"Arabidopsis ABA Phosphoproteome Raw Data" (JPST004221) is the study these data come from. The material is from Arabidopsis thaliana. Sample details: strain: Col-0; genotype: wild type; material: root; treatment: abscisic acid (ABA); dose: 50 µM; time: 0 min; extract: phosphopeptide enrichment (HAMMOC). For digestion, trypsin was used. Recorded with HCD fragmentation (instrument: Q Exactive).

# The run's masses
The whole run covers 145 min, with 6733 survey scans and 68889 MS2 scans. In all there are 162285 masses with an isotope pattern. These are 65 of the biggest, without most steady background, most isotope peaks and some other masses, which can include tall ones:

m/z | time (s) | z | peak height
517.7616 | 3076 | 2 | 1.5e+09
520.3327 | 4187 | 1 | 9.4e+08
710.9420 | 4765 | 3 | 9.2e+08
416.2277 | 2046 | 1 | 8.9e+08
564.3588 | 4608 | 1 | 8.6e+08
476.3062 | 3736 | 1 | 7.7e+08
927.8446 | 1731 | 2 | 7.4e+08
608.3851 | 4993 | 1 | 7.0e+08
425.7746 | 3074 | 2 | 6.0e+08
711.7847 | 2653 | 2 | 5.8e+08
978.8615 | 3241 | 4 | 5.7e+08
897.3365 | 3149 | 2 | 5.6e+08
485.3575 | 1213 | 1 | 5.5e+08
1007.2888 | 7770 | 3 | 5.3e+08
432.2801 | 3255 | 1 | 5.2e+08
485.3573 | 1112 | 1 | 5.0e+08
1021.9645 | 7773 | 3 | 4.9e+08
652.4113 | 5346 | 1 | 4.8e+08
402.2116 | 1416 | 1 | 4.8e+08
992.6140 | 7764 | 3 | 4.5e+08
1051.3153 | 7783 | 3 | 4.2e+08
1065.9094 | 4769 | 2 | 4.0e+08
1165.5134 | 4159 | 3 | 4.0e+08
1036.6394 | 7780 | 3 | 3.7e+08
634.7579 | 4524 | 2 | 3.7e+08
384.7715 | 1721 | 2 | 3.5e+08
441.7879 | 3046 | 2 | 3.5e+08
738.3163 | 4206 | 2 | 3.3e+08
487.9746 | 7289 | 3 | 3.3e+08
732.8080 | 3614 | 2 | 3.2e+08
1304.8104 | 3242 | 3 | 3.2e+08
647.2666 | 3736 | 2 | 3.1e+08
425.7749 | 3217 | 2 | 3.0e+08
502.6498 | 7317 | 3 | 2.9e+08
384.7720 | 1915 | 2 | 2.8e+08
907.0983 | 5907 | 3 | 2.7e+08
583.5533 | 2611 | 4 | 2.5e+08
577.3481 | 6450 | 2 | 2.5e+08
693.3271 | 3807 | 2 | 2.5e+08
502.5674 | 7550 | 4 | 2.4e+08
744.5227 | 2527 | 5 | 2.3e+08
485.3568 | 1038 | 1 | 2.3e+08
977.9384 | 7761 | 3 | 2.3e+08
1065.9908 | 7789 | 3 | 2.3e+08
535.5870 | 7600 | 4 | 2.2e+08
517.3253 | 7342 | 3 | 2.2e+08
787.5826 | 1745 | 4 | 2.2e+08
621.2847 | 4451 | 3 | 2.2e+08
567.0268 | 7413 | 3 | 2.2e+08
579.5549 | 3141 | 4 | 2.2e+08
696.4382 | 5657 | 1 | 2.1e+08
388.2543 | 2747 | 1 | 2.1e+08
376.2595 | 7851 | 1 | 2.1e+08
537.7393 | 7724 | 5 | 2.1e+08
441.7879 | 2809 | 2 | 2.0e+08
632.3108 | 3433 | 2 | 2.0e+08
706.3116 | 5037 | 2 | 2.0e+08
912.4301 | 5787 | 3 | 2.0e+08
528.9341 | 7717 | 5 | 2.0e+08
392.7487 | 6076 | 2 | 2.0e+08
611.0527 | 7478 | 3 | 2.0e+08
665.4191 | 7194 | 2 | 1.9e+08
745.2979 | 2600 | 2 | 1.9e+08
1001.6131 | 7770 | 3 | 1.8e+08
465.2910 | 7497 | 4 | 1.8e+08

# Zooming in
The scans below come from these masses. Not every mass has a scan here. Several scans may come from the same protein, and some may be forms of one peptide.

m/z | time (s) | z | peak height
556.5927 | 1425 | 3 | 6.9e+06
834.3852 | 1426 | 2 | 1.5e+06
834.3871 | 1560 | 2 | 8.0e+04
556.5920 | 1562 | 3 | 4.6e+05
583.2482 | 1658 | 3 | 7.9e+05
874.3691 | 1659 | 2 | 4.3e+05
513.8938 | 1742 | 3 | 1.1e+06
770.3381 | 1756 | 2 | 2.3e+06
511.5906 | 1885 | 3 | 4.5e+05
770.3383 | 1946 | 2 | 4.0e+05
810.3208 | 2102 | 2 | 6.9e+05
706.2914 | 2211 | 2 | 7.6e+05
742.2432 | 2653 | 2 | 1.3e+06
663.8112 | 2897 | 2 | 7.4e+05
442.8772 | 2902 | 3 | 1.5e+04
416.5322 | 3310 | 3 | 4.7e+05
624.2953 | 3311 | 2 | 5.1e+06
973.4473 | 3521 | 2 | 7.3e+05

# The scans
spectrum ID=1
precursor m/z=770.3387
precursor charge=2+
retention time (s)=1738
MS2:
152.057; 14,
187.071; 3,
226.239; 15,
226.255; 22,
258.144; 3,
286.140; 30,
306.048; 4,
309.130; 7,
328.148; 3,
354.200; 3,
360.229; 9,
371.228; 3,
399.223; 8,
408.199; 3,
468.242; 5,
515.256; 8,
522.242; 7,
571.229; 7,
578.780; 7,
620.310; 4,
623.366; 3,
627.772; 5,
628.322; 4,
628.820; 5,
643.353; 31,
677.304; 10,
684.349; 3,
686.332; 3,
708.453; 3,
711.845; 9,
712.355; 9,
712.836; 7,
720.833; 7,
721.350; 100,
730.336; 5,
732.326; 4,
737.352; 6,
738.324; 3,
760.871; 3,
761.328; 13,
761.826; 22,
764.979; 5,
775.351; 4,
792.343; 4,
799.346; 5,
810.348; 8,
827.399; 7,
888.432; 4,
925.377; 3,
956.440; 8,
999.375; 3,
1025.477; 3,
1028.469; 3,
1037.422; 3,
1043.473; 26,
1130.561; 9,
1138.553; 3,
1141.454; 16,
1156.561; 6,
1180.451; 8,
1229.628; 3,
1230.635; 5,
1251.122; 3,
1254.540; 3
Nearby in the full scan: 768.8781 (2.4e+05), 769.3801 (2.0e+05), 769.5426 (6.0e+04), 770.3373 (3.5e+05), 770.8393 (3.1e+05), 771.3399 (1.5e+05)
Peaks accounted for: {"p-H3PO4++": 721.350, "y(6)": 643.353, "b(3)": 286.140, "y(10)-H3PO4": 1043.473, "p-NH3++": 761.826, "y(10)": 1141.454, "p-H2O++": 761.328, "y(12)++": 677.304, "y(3)": 360.229, "y(9)-H3PO4": 956.440, "b(4)": 399.223, "y(7)": 810.348, "b(11)": 1180.451, "y(8)-H3PO4": 827.399, "y(11)-H3PO4++": 578.780, "y(10)++": 571.229, "y(10)-H3PO4++": 522.242, "y(11)-H3PO4": 1156.561, "y(11)++": 627.772, "b(8)-H3PO4": 799.346, "b(7)": 730.336, "y(12)-H3PO4++ isotope": 628.820, "b(5)-H2O": 468.242, "y(12)-H3PO4++": 628.322, "y(7)-H2O": 792.343, "y(8)": 925.377, "a(3)": 258.144, "y(11)": 1254.540, "a(4)": 371.228, "b(2)": 187.071}
Call: ADVLSEDS(+79.97)PGEGRK, 99%
From: Dentin sialophosphoprotein-like protein (T5N23_120, Q9M1S4)

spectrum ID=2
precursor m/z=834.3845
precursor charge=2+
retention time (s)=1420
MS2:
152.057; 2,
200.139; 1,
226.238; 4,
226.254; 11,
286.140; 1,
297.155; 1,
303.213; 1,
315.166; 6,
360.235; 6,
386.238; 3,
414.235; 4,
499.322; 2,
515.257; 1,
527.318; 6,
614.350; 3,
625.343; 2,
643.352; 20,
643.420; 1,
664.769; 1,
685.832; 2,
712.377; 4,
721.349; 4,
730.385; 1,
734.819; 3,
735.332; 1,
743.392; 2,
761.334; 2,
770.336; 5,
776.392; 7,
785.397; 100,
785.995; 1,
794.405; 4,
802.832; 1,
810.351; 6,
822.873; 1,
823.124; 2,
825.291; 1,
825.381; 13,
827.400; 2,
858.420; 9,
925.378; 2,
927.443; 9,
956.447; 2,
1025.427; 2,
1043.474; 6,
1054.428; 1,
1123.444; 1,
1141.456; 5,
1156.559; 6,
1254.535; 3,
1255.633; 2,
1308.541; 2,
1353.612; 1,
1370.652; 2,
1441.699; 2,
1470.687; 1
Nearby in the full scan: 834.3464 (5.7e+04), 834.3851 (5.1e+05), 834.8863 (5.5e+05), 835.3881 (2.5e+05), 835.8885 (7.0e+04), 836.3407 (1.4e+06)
Against scan 1, the neutral mass is about 128.09 Da heavier. The peaks in common include scan 1's y(3), y(6), y(7), y(8), y(10) and y(11). Moved by the same mass: that scan's b(2) to 315.166 (b(3) here), b(3) to 414.235 (b(4) here), b(4) to 527.318 (b(5) here), b(7) to 858.420 (b(8) here), b(11) to 1308.541 (b(12) here).
Peaks accounted for: {"p-H3PO4++": 785.397, "y(6)": 643.352, "p-H2O++": 825.381, "b(8)": 858.420, "b(9)-H3PO4": 927.443, "y(10)-H3PO4": 1043.474, "b(5)": 527.318, "y(7)": 810.351, "y(11)-H3PO4": 1156.559, "b(3)": 315.166, "y(3)": 360.235, "y(10)": 1141.456, "y(14)++": 770.336, "b(4)": 414.235, "y(14)-H3PO4++": 721.349, "y(7)-H3PO4": 712.377, "y(11)": 1254.535, "b(6)": 614.350, "a(4)": 386.238, "y(13)++": 734.819, "y(8)-H3PO4": 827.400, "b(14)++": 761.334, "b(9)": 1025.427, "y(13)-H3PO4++": 685.832, "b(7)": 743.392, "a(5)": 499.322, "y(9)-H3PO4": 956.447, "y(13)-H3PO4": 1370.652, "y(6)-H2O": 625.343, "y(14)-H3PO4": 1441.699, "b(12)": 1308.541, "y(8)": 925.378, "y(12)-H3PO4": 1255.633, "b(3)-H2O": 297.155, "y(10)-H2O": 1123.444, "y(12)": 1353.612, "int ADV": 286.140, "y(2)": 303.213, "y(9)": 1054.428, "b(2)": 200.139}
Call: KADVLSEDS(+79.97)PGEGRK, 99%
From: Dentin sialophosphoprotein-like protein (T5N23_120, Q9M1S4)

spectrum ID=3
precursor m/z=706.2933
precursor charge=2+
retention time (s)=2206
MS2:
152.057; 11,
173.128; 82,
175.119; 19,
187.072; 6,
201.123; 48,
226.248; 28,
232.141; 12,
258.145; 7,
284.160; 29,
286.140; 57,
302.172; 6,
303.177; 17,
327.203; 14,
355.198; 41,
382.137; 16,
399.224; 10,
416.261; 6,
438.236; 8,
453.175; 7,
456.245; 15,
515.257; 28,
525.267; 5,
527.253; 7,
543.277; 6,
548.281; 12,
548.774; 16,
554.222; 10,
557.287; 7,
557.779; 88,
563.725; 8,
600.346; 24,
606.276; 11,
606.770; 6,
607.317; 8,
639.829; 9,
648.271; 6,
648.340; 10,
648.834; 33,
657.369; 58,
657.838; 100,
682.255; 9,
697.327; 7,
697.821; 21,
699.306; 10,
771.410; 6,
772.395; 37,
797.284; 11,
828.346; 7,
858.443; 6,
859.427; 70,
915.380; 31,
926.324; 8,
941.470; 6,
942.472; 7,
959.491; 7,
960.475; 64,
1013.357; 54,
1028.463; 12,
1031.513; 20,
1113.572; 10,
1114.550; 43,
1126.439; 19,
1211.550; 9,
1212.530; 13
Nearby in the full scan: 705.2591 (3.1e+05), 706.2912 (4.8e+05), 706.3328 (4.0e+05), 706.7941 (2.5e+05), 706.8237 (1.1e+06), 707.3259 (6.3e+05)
Against scan 1, this peptide measures about 128.09 Da lighter. Shared peaks include scan 1's b(2), b(3) and b(4). Moved by the same mass: that scan's y(3) to 232.141 (y(2) here), y(6) to 515.257 (y(5) here), y(7) to 682.255 (y(6) here), y(8) to 797.284 (y(7) here), y(10) to 1013.357 (y(9) here).
Peaks accounted for: {"b(3)": 286.140, "y(9)": 1013.357, "y(9)-H3PO4": 915.380, "y(5)": 515.257, "y(10)": 1126.439, "y(1)": 175.119, "y(2)": 232.141, "y(10)-H3PO4": 1028.463, "y(7)": 797.284, "b(4)": 399.224, "y(7)-H3PO4": 699.306, "y(6)": 682.255, "y(8)": 926.324, "y(10)++": 563.725, "a(3)": 258.145, "y(8)-H3PO4": 828.346, "b(2)": 187.072}
Call: ADVLSEDS(+79.97)PGEGR, 99%
From: Dentin sialophosphoprotein-like protein (T5N23_120, Q9M1S4)

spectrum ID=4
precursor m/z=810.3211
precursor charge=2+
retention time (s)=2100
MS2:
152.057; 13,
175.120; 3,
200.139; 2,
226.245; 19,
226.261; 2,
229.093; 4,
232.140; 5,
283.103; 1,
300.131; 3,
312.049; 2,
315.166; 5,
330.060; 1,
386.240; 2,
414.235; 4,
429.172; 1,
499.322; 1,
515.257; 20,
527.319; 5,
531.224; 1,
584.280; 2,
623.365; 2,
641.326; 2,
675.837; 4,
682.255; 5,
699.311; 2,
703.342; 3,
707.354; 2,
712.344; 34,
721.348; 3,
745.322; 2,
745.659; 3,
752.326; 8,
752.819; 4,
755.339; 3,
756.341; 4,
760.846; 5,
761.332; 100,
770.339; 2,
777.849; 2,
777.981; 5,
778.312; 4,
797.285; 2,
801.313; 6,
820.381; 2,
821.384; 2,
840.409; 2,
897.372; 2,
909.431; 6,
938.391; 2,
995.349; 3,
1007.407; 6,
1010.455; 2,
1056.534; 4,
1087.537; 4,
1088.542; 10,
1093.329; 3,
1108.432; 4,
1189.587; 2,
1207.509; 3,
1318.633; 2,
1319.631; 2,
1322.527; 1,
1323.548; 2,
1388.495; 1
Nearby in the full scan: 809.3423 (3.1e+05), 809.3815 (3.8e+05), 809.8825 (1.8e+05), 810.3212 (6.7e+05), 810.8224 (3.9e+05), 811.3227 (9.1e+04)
Against scan 2, the neutral mass is about 48.13 Da lighter. The peaks in common include that scan's b(2), b(3), b(4) and b(5). Moved by the same mass: that scan's y(10) to 1093.329 (y(9) here).
Peaks accounted for: {"p-H3PO4++": 761.332, "y(5)": 515.257, "b(9)-H3PO4": 1007.407, "p-H2O++": 801.313, "y(2)": 232.140, "b(5)": 527.319, "y(6)": 682.255, "b(3)": 315.166, "y(10)-H3PO4": 1108.432, "b(4)": 414.235, "y(1)": 175.120, "y(11)-H3PO4": 1207.509, "y(9)-H3PO4": 995.349, "y(9)": 1093.329, "a(4)": 386.240, "b(8)-H3PO4": 840.409, "b(2)": 200.139, "y(6)-H3PO4": 584.280, "b(8)": 938.391, "y(7)-H3PO4": 699.311, "y(7)": 797.285, "b(12)": 1388.495, "y(12)-H3PO4": 1322.527, "a(5)": 499.322}
Call: KADVLS(+79.97)EDS(+79.97)PGEGR, 99%
From: Dentin sialophosphoprotein-like protein (T5N23_120, Q9M1S4)
Apparently also in the isolation window: NNAETPAVSENVESR (2+), giving b(2) 229.093, b(3) 300.131, b(4) 429.172, y(7) 820.381, y(10) 1087.537

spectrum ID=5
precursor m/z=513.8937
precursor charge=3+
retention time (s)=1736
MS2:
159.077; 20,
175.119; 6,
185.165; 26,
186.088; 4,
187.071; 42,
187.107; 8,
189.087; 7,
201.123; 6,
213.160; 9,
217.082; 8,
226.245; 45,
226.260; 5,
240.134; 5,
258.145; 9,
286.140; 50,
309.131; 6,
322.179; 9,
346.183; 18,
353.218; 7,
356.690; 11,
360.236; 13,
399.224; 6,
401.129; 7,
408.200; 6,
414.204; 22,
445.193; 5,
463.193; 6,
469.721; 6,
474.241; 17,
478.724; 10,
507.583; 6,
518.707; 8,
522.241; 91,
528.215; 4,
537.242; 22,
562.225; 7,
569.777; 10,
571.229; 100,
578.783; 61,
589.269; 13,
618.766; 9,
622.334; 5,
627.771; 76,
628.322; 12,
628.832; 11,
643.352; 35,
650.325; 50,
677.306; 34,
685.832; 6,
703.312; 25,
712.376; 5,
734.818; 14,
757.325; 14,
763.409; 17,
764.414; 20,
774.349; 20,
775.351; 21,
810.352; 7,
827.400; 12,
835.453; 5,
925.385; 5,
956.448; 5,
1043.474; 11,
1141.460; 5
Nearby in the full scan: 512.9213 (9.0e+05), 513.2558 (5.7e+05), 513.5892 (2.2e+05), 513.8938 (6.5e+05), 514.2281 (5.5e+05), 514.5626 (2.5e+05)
Same neutral mass as scan 1, at another charge and at about the same time. Recurring here: that scan's y(3), y(6), y(7), y(8), y(10), y(10)++, y(11)++ and y(12)++.
Peaks accounted for: {"y(10)++": 571.229, "y(10)-H3PO4++": 522.241, "y(11)++": 627.771, "y(11)-H3PO4++": 578.783, "b(3)": 286.140, "b(2)": 187.071, "y(6)": 643.352, "y(12)++": 677.306, "int VL-CO": 185.165, "y(8)-H3PO4++": 414.204, "a(2)": 159.077, "y(13)++": 734.818, "y(3)": 360.236, "y(8)-H3PO4": 827.400, "y(12)-H3PO4++": 628.322, "y(10)-H3PO4": 1043.474, "y(7)-H3PO4++": 356.690, "y(9)-H3PO4++": 478.724, "int VL": 213.160, "y(6)++": 322.179, "y(11)-H2O++": 618.766, "a(3)": 258.145, "y(9)-H2O++": 518.707, "int SE": 217.082, "y(10)-H2O++": 562.225, "y(7)": 810.352, "int SE-CO": 189.087, "y(13)-H3PO4++": 685.832, "y(8)++": 463.193, "b(4)": 399.224, "int LS": 201.123, "y(7)-H3PO4": 712.376, "y(9)-H3PO4": 956.448, "y(8)": 925.385, "int LSED": 445.193, "y(10)": 1141.460}
Call: ADVLSEDS(+79.97)PGEGRK, 99%
From: Dentin sialophosphoprotein-like protein (T5N23_120, Q9M1S4)
Apparently also in the isolation window: NGHVEIIANDQGNR (3+), giving y(1) 175.119, b(3) 309.131, y(3) 346.183, b(4) 408.200, y(4) 474.241, b(5) 537.242, y(5) 589.269, b(6) 650.325, y(6) 703.312, b(7) 763.409, y(7) 774.349

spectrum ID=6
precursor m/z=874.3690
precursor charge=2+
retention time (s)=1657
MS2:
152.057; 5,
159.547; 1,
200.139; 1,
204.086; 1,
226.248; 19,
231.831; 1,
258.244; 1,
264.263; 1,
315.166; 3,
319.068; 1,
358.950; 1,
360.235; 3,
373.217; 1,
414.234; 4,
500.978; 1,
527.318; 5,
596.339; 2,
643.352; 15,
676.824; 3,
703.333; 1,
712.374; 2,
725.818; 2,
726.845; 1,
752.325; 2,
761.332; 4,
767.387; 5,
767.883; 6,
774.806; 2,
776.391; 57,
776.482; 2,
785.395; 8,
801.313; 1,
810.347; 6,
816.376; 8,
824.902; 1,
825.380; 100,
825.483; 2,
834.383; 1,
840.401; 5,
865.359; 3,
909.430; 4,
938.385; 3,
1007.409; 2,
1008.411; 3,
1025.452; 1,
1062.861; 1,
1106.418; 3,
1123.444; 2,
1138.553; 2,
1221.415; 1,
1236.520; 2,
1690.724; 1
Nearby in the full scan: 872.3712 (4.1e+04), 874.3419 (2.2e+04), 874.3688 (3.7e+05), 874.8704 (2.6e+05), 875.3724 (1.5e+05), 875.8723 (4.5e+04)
Relative to scan 2, the neutral mass is about 79.97 Da heavier. Shared peaks include scan 2's b(2), b(3), b(4), b(5), y(3), y(6) and y(7). Moved by the same mass, divided by the ion's charge: that scan's b(8) to 938.385, b(14)++ to 801.313, y(10) to 1221.415, y(13)++ to 774.806.
Peaks accounted for: {"p-H3PO4++": 825.380, "y(6)": 643.352, "y(7)": 810.347, "b(8)-H3PO4": 840.401, "b(5)": 527.318, "y(14)-H3PO4++": 761.332, "b(4)": 414.234, "y(3)": 360.235, "p-H2O++": 865.359, "b(3)": 315.166, "b(8)": 938.385, "b(9)-H3PO4 isotope": 1008.411, "b(9)-H3PO4": 1007.409, "y(10)-H3PO4": 1123.444, "b(6)-H3PO4": 596.339, "y(7)-H3PO4": 712.374, "y(11)-H3PO4": 1236.520, "y(13)++": 774.806, "y(13)-H3PO4++": 725.818, "b(14)-H3PO4++": 752.325, "y(10)": 1221.415, "b(14)++": 801.313, "b(2)": 200.139}
Call: KADVLS(+79.97)EDS(+79.97)PGEGRK, 99%
From: Dentin sialophosphoprotein-like protein (T5N23_120, Q9M1S4)

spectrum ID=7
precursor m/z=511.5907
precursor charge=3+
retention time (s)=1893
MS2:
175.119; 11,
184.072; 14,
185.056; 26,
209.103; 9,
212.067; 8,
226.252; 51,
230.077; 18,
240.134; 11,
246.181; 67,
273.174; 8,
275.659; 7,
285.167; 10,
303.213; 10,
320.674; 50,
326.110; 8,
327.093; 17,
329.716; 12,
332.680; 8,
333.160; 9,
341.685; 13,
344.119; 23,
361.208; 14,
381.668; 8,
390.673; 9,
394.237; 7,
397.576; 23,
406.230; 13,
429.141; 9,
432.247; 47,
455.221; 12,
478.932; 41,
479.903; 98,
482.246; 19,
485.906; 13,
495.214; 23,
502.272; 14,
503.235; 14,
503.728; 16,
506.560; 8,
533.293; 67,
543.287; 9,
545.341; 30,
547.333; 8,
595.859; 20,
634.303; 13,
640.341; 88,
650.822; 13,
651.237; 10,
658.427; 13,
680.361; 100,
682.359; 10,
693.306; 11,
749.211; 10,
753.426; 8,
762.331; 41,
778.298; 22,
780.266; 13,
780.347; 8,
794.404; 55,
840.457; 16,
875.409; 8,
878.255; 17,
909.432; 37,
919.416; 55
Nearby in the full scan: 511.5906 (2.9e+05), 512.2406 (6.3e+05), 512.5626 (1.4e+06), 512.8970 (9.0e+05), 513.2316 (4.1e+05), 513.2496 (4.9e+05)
Peaks accounted for: {"y(6)": 640.341, "y(6)++": 320.674, "p-H3PO4+++": 478.932, "b(6)-H2O": 762.331, "b(4)-H3PO4": 482.246, "y(8)": 840.457, "b(11)-H2O++": 634.303, "b(6)-H3PO4++": 341.685, "y(4)": 406.230, "b(5)": 693.306, "b(6)-H3PO4": 682.359, "b(2)": 285.167, "y(5)": 543.287, "b(6)++": 390.673, "b(6)-H2O++": 381.668, "b(7)-H2O": 875.409, "y(7)": 753.426, "b(6)": 780.347}
Call: RQS(+79.97)QISIPHSATK, 99%
From: Dentin sialophosphoprotein-like protein (T5N23_120, Q9M1S4)

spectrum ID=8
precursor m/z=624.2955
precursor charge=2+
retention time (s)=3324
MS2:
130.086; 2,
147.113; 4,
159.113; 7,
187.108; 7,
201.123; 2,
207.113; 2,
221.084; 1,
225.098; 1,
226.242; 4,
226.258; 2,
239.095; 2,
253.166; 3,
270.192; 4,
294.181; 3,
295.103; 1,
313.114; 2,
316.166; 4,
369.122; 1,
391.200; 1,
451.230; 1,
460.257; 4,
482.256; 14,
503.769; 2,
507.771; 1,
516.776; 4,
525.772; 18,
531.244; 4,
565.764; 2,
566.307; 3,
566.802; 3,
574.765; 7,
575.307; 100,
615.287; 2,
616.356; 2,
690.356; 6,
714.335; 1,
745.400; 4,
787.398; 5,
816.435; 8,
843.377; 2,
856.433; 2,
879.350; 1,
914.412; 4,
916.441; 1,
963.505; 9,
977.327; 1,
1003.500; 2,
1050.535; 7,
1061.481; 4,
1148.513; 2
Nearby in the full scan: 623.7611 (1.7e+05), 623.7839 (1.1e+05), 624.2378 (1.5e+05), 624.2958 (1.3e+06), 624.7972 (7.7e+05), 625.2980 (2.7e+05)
Peaks accounted for: {"p-H3PO4++": 575.307, "y(9)-H3PO4++": 525.772, "y(8)-H3PO4++": 482.256, "y(8)-H3PO4": 963.505, "y(7)-H3PO4": 816.435, "y(9)-H3PO4": 1050.535, "y(9)++": 574.765, "b(2)": 187.108, "a(2)": 159.113, "b(6)": 690.356, "b(3)-H2O": 316.166, "y(1)": 147.113, "y(6)-H3PO4": 745.400, "y(8)++": 531.244, "y(4)-H3PO4": 460.257, "y(7)": 914.412, "y(8)": 1061.481, "y(2)": 294.181, "b(9)-H3PO4": 1003.500, "y(5)-H3PO4": 616.356, "b(8)-H3PO4": 856.433, "y(9)": 1148.513, "y(6)": 843.377, "y(1)-NH3": 130.086, "p-H2O++": 615.287, "y(5)": 714.335}
Call: VSFAERPS(+79.97)FK, 99%
From: Dentin sialophosphoprotein-like protein (T5N23_120, Q9M1S4)

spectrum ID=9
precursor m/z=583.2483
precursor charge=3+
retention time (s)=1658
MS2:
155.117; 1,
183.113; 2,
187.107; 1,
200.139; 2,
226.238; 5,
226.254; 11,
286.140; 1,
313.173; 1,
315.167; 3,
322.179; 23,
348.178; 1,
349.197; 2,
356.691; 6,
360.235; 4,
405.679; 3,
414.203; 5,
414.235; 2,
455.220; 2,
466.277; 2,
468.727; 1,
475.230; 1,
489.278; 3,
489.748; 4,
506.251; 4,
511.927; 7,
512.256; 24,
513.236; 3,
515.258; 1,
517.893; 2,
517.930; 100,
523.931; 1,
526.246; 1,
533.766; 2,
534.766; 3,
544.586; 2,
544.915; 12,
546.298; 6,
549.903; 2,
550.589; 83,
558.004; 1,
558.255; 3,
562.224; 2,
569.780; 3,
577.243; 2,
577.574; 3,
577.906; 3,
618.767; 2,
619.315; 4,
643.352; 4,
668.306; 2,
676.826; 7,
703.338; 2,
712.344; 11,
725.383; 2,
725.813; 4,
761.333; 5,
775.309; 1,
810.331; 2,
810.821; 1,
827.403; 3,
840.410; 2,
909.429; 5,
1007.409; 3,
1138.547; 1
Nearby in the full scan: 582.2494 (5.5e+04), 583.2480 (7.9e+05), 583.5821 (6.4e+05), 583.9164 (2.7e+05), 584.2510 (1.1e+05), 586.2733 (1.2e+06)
Same neutral mass as scan 6, in a different charge state and at about the same time. Recurring here: that scan's b(2), b(3), b(4), y(3) and y(6).
Peaks accounted for: {"p-H3PO4+++": 550.589, "y(6)++": 322.179, "y(7)-H3PO4++": 356.691, "y(5)": 546.298, "y(8)-H3PO4++": 414.203, "y(14)-H3PO4++": 761.333, "y(6)": 643.352, "y(3)": 360.235, "y(13)-H3PO4++": 725.813, "y(4)": 489.278, "p-NH3+++ isotope": 577.906, "b(9)-H3PO4": 1007.409, "b(3)": 315.167, "y(7)++": 405.679, "p-NH3+++": 577.574, "y(8)-H3PO4": 827.403, "b(4)": 414.235, "y(10)-H3PO4++": 562.224, "y(11)-H3PO4++": 618.767, "b(7)-H3PO4": 725.383, "b(8)-H3PO4": 840.410, "y(12)-H3PO4++": 668.306, "p-H2O+++": 577.243, "b(2)-NH3": 183.113, "b(2)": 200.139, "int ADV": 286.140, "y(6)-H2O++": 313.173}
Call: KADVLS(+79.97)EDS(+79.97)PGEGRK, 99%
From: Dentin sialophosphoprotein-like protein (T5N23_120, Q9M1S4)

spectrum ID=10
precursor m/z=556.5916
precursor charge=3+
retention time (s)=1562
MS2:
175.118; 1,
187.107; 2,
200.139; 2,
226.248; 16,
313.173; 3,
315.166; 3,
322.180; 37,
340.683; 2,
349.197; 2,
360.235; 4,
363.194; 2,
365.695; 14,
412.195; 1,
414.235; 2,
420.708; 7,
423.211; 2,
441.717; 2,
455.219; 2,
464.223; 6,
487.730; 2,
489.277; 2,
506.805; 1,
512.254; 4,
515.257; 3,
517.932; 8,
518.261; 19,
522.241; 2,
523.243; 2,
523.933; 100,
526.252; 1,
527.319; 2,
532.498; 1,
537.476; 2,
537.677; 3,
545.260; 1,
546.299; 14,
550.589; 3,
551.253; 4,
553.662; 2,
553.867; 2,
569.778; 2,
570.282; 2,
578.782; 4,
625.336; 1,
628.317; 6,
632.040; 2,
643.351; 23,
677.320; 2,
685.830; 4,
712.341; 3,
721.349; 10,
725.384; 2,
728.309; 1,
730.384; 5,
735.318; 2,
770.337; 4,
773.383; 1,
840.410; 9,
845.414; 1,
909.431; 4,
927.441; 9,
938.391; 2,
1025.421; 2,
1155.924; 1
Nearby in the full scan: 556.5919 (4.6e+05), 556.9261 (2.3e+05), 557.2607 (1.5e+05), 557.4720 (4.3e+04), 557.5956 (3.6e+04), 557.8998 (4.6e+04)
The same neutral mass as scan 2, in a different charge state, but 2 min later. A modification may sit on another residue here, which would move the fragments between the two sites. The peaks in common include scan 2's b(2), b(3), b(4), b(5), b(9), y(3), y(6) and y(14)++.
Peaks accounted for: {"p-H3PO4+++": 523.933, "y(6)++": 322.180, "y(6)": 643.351, "y(7)++": 365.695, "y(5)": 546.299, "y(14)-H3PO4++": 721.349, "b(9)-H3PO4": 927.441, "b(8)-H3PO4": 840.410, "b(8)-H3PO4++": 420.708, "b(9)-H3PO4++": 464.223, "y(12)-H3PO4++": 628.317, "y(7)": 730.384, "y(13)-H3PO4++": 685.830, "y(3)": 360.235, "y(11)-H3PO4++": 578.782, "y(14)++": 770.337, "b(3)": 315.166, "b(14)-H3PO4++": 712.341, "p-H2O+++": 550.589, "y(6)-H2O++": 313.173, "y(4)": 489.277, "b(4)": 414.235, "b(8)": 938.391, "b(7)-H3PO4++": 363.194, "b(7)-H3PO4": 725.384, "b(9)": 1025.421, "b(5)": 527.319, "b(2)": 200.139, "y(10)-H3PO4++": 522.241, "y(9)++": 487.730, "y(8)++": 423.211, "y(8)": 845.414, "y(6)-H2O": 625.336}
Call: KADVLS(+79.97)EDSPGEGRK, 99%
From: Dentin sialophosphoprotein-like protein (T5N23_120, Q9M1S4)

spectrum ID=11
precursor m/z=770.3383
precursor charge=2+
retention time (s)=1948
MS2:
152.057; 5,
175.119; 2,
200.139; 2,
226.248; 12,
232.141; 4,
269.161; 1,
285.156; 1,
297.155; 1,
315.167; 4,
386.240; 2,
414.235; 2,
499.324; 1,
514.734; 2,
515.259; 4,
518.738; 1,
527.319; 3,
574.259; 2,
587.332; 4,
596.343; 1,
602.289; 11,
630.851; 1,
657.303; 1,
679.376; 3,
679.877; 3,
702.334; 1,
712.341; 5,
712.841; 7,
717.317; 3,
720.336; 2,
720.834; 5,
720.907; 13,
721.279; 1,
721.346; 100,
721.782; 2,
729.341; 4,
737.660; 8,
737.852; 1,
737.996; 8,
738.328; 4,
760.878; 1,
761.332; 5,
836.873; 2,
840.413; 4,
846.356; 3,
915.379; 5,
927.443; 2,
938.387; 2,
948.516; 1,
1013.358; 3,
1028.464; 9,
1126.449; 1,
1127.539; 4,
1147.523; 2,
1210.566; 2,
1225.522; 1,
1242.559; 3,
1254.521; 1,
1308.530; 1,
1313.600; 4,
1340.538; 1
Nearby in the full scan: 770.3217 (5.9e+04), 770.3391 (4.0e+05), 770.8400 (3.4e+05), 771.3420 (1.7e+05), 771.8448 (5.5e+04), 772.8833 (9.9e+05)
Against scan 4, the neutral mass is about 79.97 Da lighter. Shared peaks include that scan's b(2), b(3), b(4), b(5), b(8), y(1), y(2) and y(5). Moved by the same mass: scan 4's b(12) to 1308.530, y(6) to 602.289, y(7) to 717.317, y(9) to 1013.358.
Peaks accounted for: {"p-H3PO4++": 721.346, "y(6)": 602.289, "y(10)-H3PO4": 1028.464, "y(9)-H3PO4": 915.379, "p-H2O++": 761.332, "y(2)": 232.141, "b(3)": 315.167, "y(5)": 515.259, "y(13)-H3PO4": 1313.600, "y(11)-H3PO4": 1127.539, "b(8)-H3PO4": 840.413, "b(5)": 527.319, "y(9)": 1013.358, "y(8)": 846.356, "y(7)": 717.317, "y(12)-H3PO4": 1242.559, "b(4)": 414.235, "b(12)-H3PO4": 1210.566, "a(4)": 386.240, "y(1)": 175.119, "b(2)": 200.139, "b(9)-H3PO4": 927.443, "y(10)-H3PO4++": 514.734, "b(8)": 938.387, "a(5)": 499.324, "y(12)": 1340.538, "y(13)-H3PO4++": 657.303, "b(6)-H3PO4": 596.343, "b(12)": 1308.530, "b(3)-H2O": 297.155, "y(10)": 1126.449}
Call: KADVLS(+79.97)EDSPGEGR, 99%
From: Dentin sialophosphoprotein-like protein (T5N23_120, Q9M1S4)

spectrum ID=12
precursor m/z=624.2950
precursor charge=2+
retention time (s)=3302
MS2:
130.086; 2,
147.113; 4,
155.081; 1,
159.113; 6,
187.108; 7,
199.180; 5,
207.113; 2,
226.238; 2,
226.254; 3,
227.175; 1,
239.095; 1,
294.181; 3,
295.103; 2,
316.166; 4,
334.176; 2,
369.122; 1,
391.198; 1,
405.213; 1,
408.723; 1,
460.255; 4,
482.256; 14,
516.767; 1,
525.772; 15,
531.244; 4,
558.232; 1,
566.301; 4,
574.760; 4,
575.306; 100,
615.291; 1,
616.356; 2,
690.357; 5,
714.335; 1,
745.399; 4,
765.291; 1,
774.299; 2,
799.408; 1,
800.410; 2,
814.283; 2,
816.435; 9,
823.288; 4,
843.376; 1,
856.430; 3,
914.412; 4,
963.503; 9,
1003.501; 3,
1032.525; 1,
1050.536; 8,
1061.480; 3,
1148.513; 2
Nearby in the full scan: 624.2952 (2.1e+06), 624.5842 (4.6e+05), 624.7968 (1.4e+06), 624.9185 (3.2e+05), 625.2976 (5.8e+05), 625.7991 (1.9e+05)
The same precursor as scan 8 and at about the same time. Recurring here: scan 8's y(2), y(5), y(6), y(7), y(8), y(8)++, y(9) and y(9)++.
Peaks accounted for: {"p-H3PO4++": 575.306, "y(9)-H3PO4++": 525.772, "y(8)-H3PO4++": 482.256, "y(8)-H3PO4": 963.503, "y(7)-H3PO4": 816.435, "y(9)-H3PO4": 1050.536, "b(2)": 187.108, "a(2)": 159.113, "b(6)": 690.357, "y(9)++": 574.760, "y(1)": 147.113, "y(6)-H3PO4": 745.399, "y(8)++": 531.244, "y(7)": 914.412, "y(4)-H3PO4": 460.255, "b(3)-H2O": 316.166, "b(8)-H3PO4": 856.430, "b(9)-H3PO4": 1003.501, "y(8)": 1061.480, "y(2)": 294.181, "y(9)": 1148.513, "y(5)-H3PO4": 616.356, "y(1)-NH3": 130.086, "b(3)": 334.176, "y(6)": 843.376, "y(5)": 714.335, "p-H2O++": 615.291, "y(4)": 558.232, "y(7)-H3PO4++": 408.723, "b(4)": 405.213}
Call: VSFAERPS(+79.97)FK, 99%
From: Dentin sialophosphoprotein-like protein (T5N23_120, Q9M1S4)

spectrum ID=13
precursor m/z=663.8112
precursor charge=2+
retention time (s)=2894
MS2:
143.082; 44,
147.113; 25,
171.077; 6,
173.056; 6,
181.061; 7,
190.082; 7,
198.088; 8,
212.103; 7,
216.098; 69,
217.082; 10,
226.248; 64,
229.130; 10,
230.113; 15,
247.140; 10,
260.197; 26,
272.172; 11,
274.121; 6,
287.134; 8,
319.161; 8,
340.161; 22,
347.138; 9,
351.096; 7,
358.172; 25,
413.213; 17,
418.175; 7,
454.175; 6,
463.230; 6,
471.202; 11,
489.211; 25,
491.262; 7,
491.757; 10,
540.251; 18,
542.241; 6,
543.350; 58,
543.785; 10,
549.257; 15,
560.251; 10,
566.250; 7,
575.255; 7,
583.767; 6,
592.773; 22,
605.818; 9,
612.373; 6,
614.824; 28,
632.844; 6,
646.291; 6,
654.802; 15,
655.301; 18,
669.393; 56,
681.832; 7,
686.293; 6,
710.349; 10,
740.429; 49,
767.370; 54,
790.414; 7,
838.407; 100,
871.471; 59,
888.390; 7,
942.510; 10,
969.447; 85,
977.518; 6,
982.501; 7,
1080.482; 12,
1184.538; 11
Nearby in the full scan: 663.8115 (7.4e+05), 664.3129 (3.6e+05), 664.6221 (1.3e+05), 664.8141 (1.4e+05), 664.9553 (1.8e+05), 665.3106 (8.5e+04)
Peaks accounted for: {"y(8)": 838.407, "y(9)": 969.447, "int SQ": 216.098, "y(9)-H3PO4": 871.471, "y(5)": 543.350, "y(7)-H3PO4": 669.393, "y(7)": 767.370, "y(8)-H3PO4": 740.429, "b(2)": 143.082, "p-H3PO4++": 614.824, "y(2)": 260.197, "y(1)": 147.113, "b(4)": 358.172, "b(5)": 489.211, "b(4)-H2O": 340.161, "y(11)++": 592.773, "p-NH3++": 655.301, "y(10)-H2O++": 540.251, "p-H2O++": 654.802, "y(10)++": 549.257, "b(3)": 230.113, "y(10)-NH3": 1080.482, "b(5)-H2O": 471.202, "y(11)": 1184.538, "b(6)": 560.251, "y(11)-H3PO4++": 543.785, "y(6)": 710.349, "int SQM": 347.138, "int SQ-H2O": 198.088, "int ASQ": 287.134, "int ASQM": 418.175, "b(3)-H2O": 212.103, "b(6)-H2O": 542.241, "y(6)-H3PO4": 612.373, "y(11)-H2O++": 583.767, "b(8)-H3PO4": 686.293}
Call: AASQMAGS(+79.97)PSVLK, 99%
From: Dentin sialophosphoprotein-like protein (T5N23_120, Q9M1S4)

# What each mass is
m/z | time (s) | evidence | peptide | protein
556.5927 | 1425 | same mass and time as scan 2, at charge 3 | KADVLSEDS(+79.97)PGEGRK | Dentin sialophosphoprotein-like protein (Q9M1S4)
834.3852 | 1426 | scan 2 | KADVLSEDS(+79.97)PGEGRK | Dentin sialophosphoprotein-like protein (Q9M1S4)
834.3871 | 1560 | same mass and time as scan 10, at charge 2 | KADVLS(+79.97)EDSPGEGRK | Dentin sialophosphoprotein-like protein (Q9M1S4)
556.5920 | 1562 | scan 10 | KADVLS(+79.97)EDSPGEGRK | Dentin sialophosphoprotein-like protein (Q9M1S4)
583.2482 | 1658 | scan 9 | KADVLS(+79.97)EDS(+79.97)PGEGRK | Dentin sialophosphoprotein-like protein (Q9M1S4)
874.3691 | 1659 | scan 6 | KADVLS(+79.97)EDS(+79.97)PGEGRK | Dentin sialophosphoprotein-like protein (Q9M1S4)
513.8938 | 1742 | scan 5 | ADVLSEDS(+79.97)PGEGRK | Dentin sialophosphoprotein-like protein (Q9M1S4)
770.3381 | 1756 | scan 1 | ADVLSEDS(+79.97)PGEGRK | Dentin sialophosphoprotein-like protein (Q9M1S4)
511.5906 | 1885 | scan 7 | RQS(+79.97)QISIPHSATK | Dentin sialophosphoprotein-like protein (Q9M1S4)
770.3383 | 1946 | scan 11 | KADVLS(+79.97)EDSPGEGR | Dentin sialophosphoprotein-like protein (Q9M1S4)
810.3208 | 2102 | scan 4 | KADVLS(+79.97)EDS(+79.97)PGEGR | Dentin sialophosphoprotein-like protein (Q9M1S4)
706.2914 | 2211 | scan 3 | ADVLSEDS(+79.97)PGEGR | Dentin sialophosphoprotein-like protein (Q9M1S4)
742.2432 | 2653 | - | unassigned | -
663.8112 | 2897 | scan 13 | AASQMAGS(+79.97)PSVLK | Dentin sialophosphoprotein-like protein (Q9M1S4)
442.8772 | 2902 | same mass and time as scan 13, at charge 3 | AASQMAGS(+79.97)PSVLK | Dentin sialophosphoprotein-like protein (Q9M1S4)
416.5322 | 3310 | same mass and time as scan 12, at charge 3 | VSFAERPS(+79.97)FK | Dentin sialophosphoprotein-like protein (Q9M1S4)
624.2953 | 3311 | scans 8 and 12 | VSFAERPS(+79.97)FK | Dentin sialophosphoprotein-like protein (Q9M1S4)
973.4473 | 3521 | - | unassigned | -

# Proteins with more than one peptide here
- Scans 1, 2, 3, 4, 5, 6, 7, 8, 9, 10, 11, 12 and 13: 7 peptides of Dentin sialophosphoprotein-like protein (T5N23_120, Q9M1S4). These scans cover residues 490-504, 511-520, 528-540 and 667-679 of its 792 residues.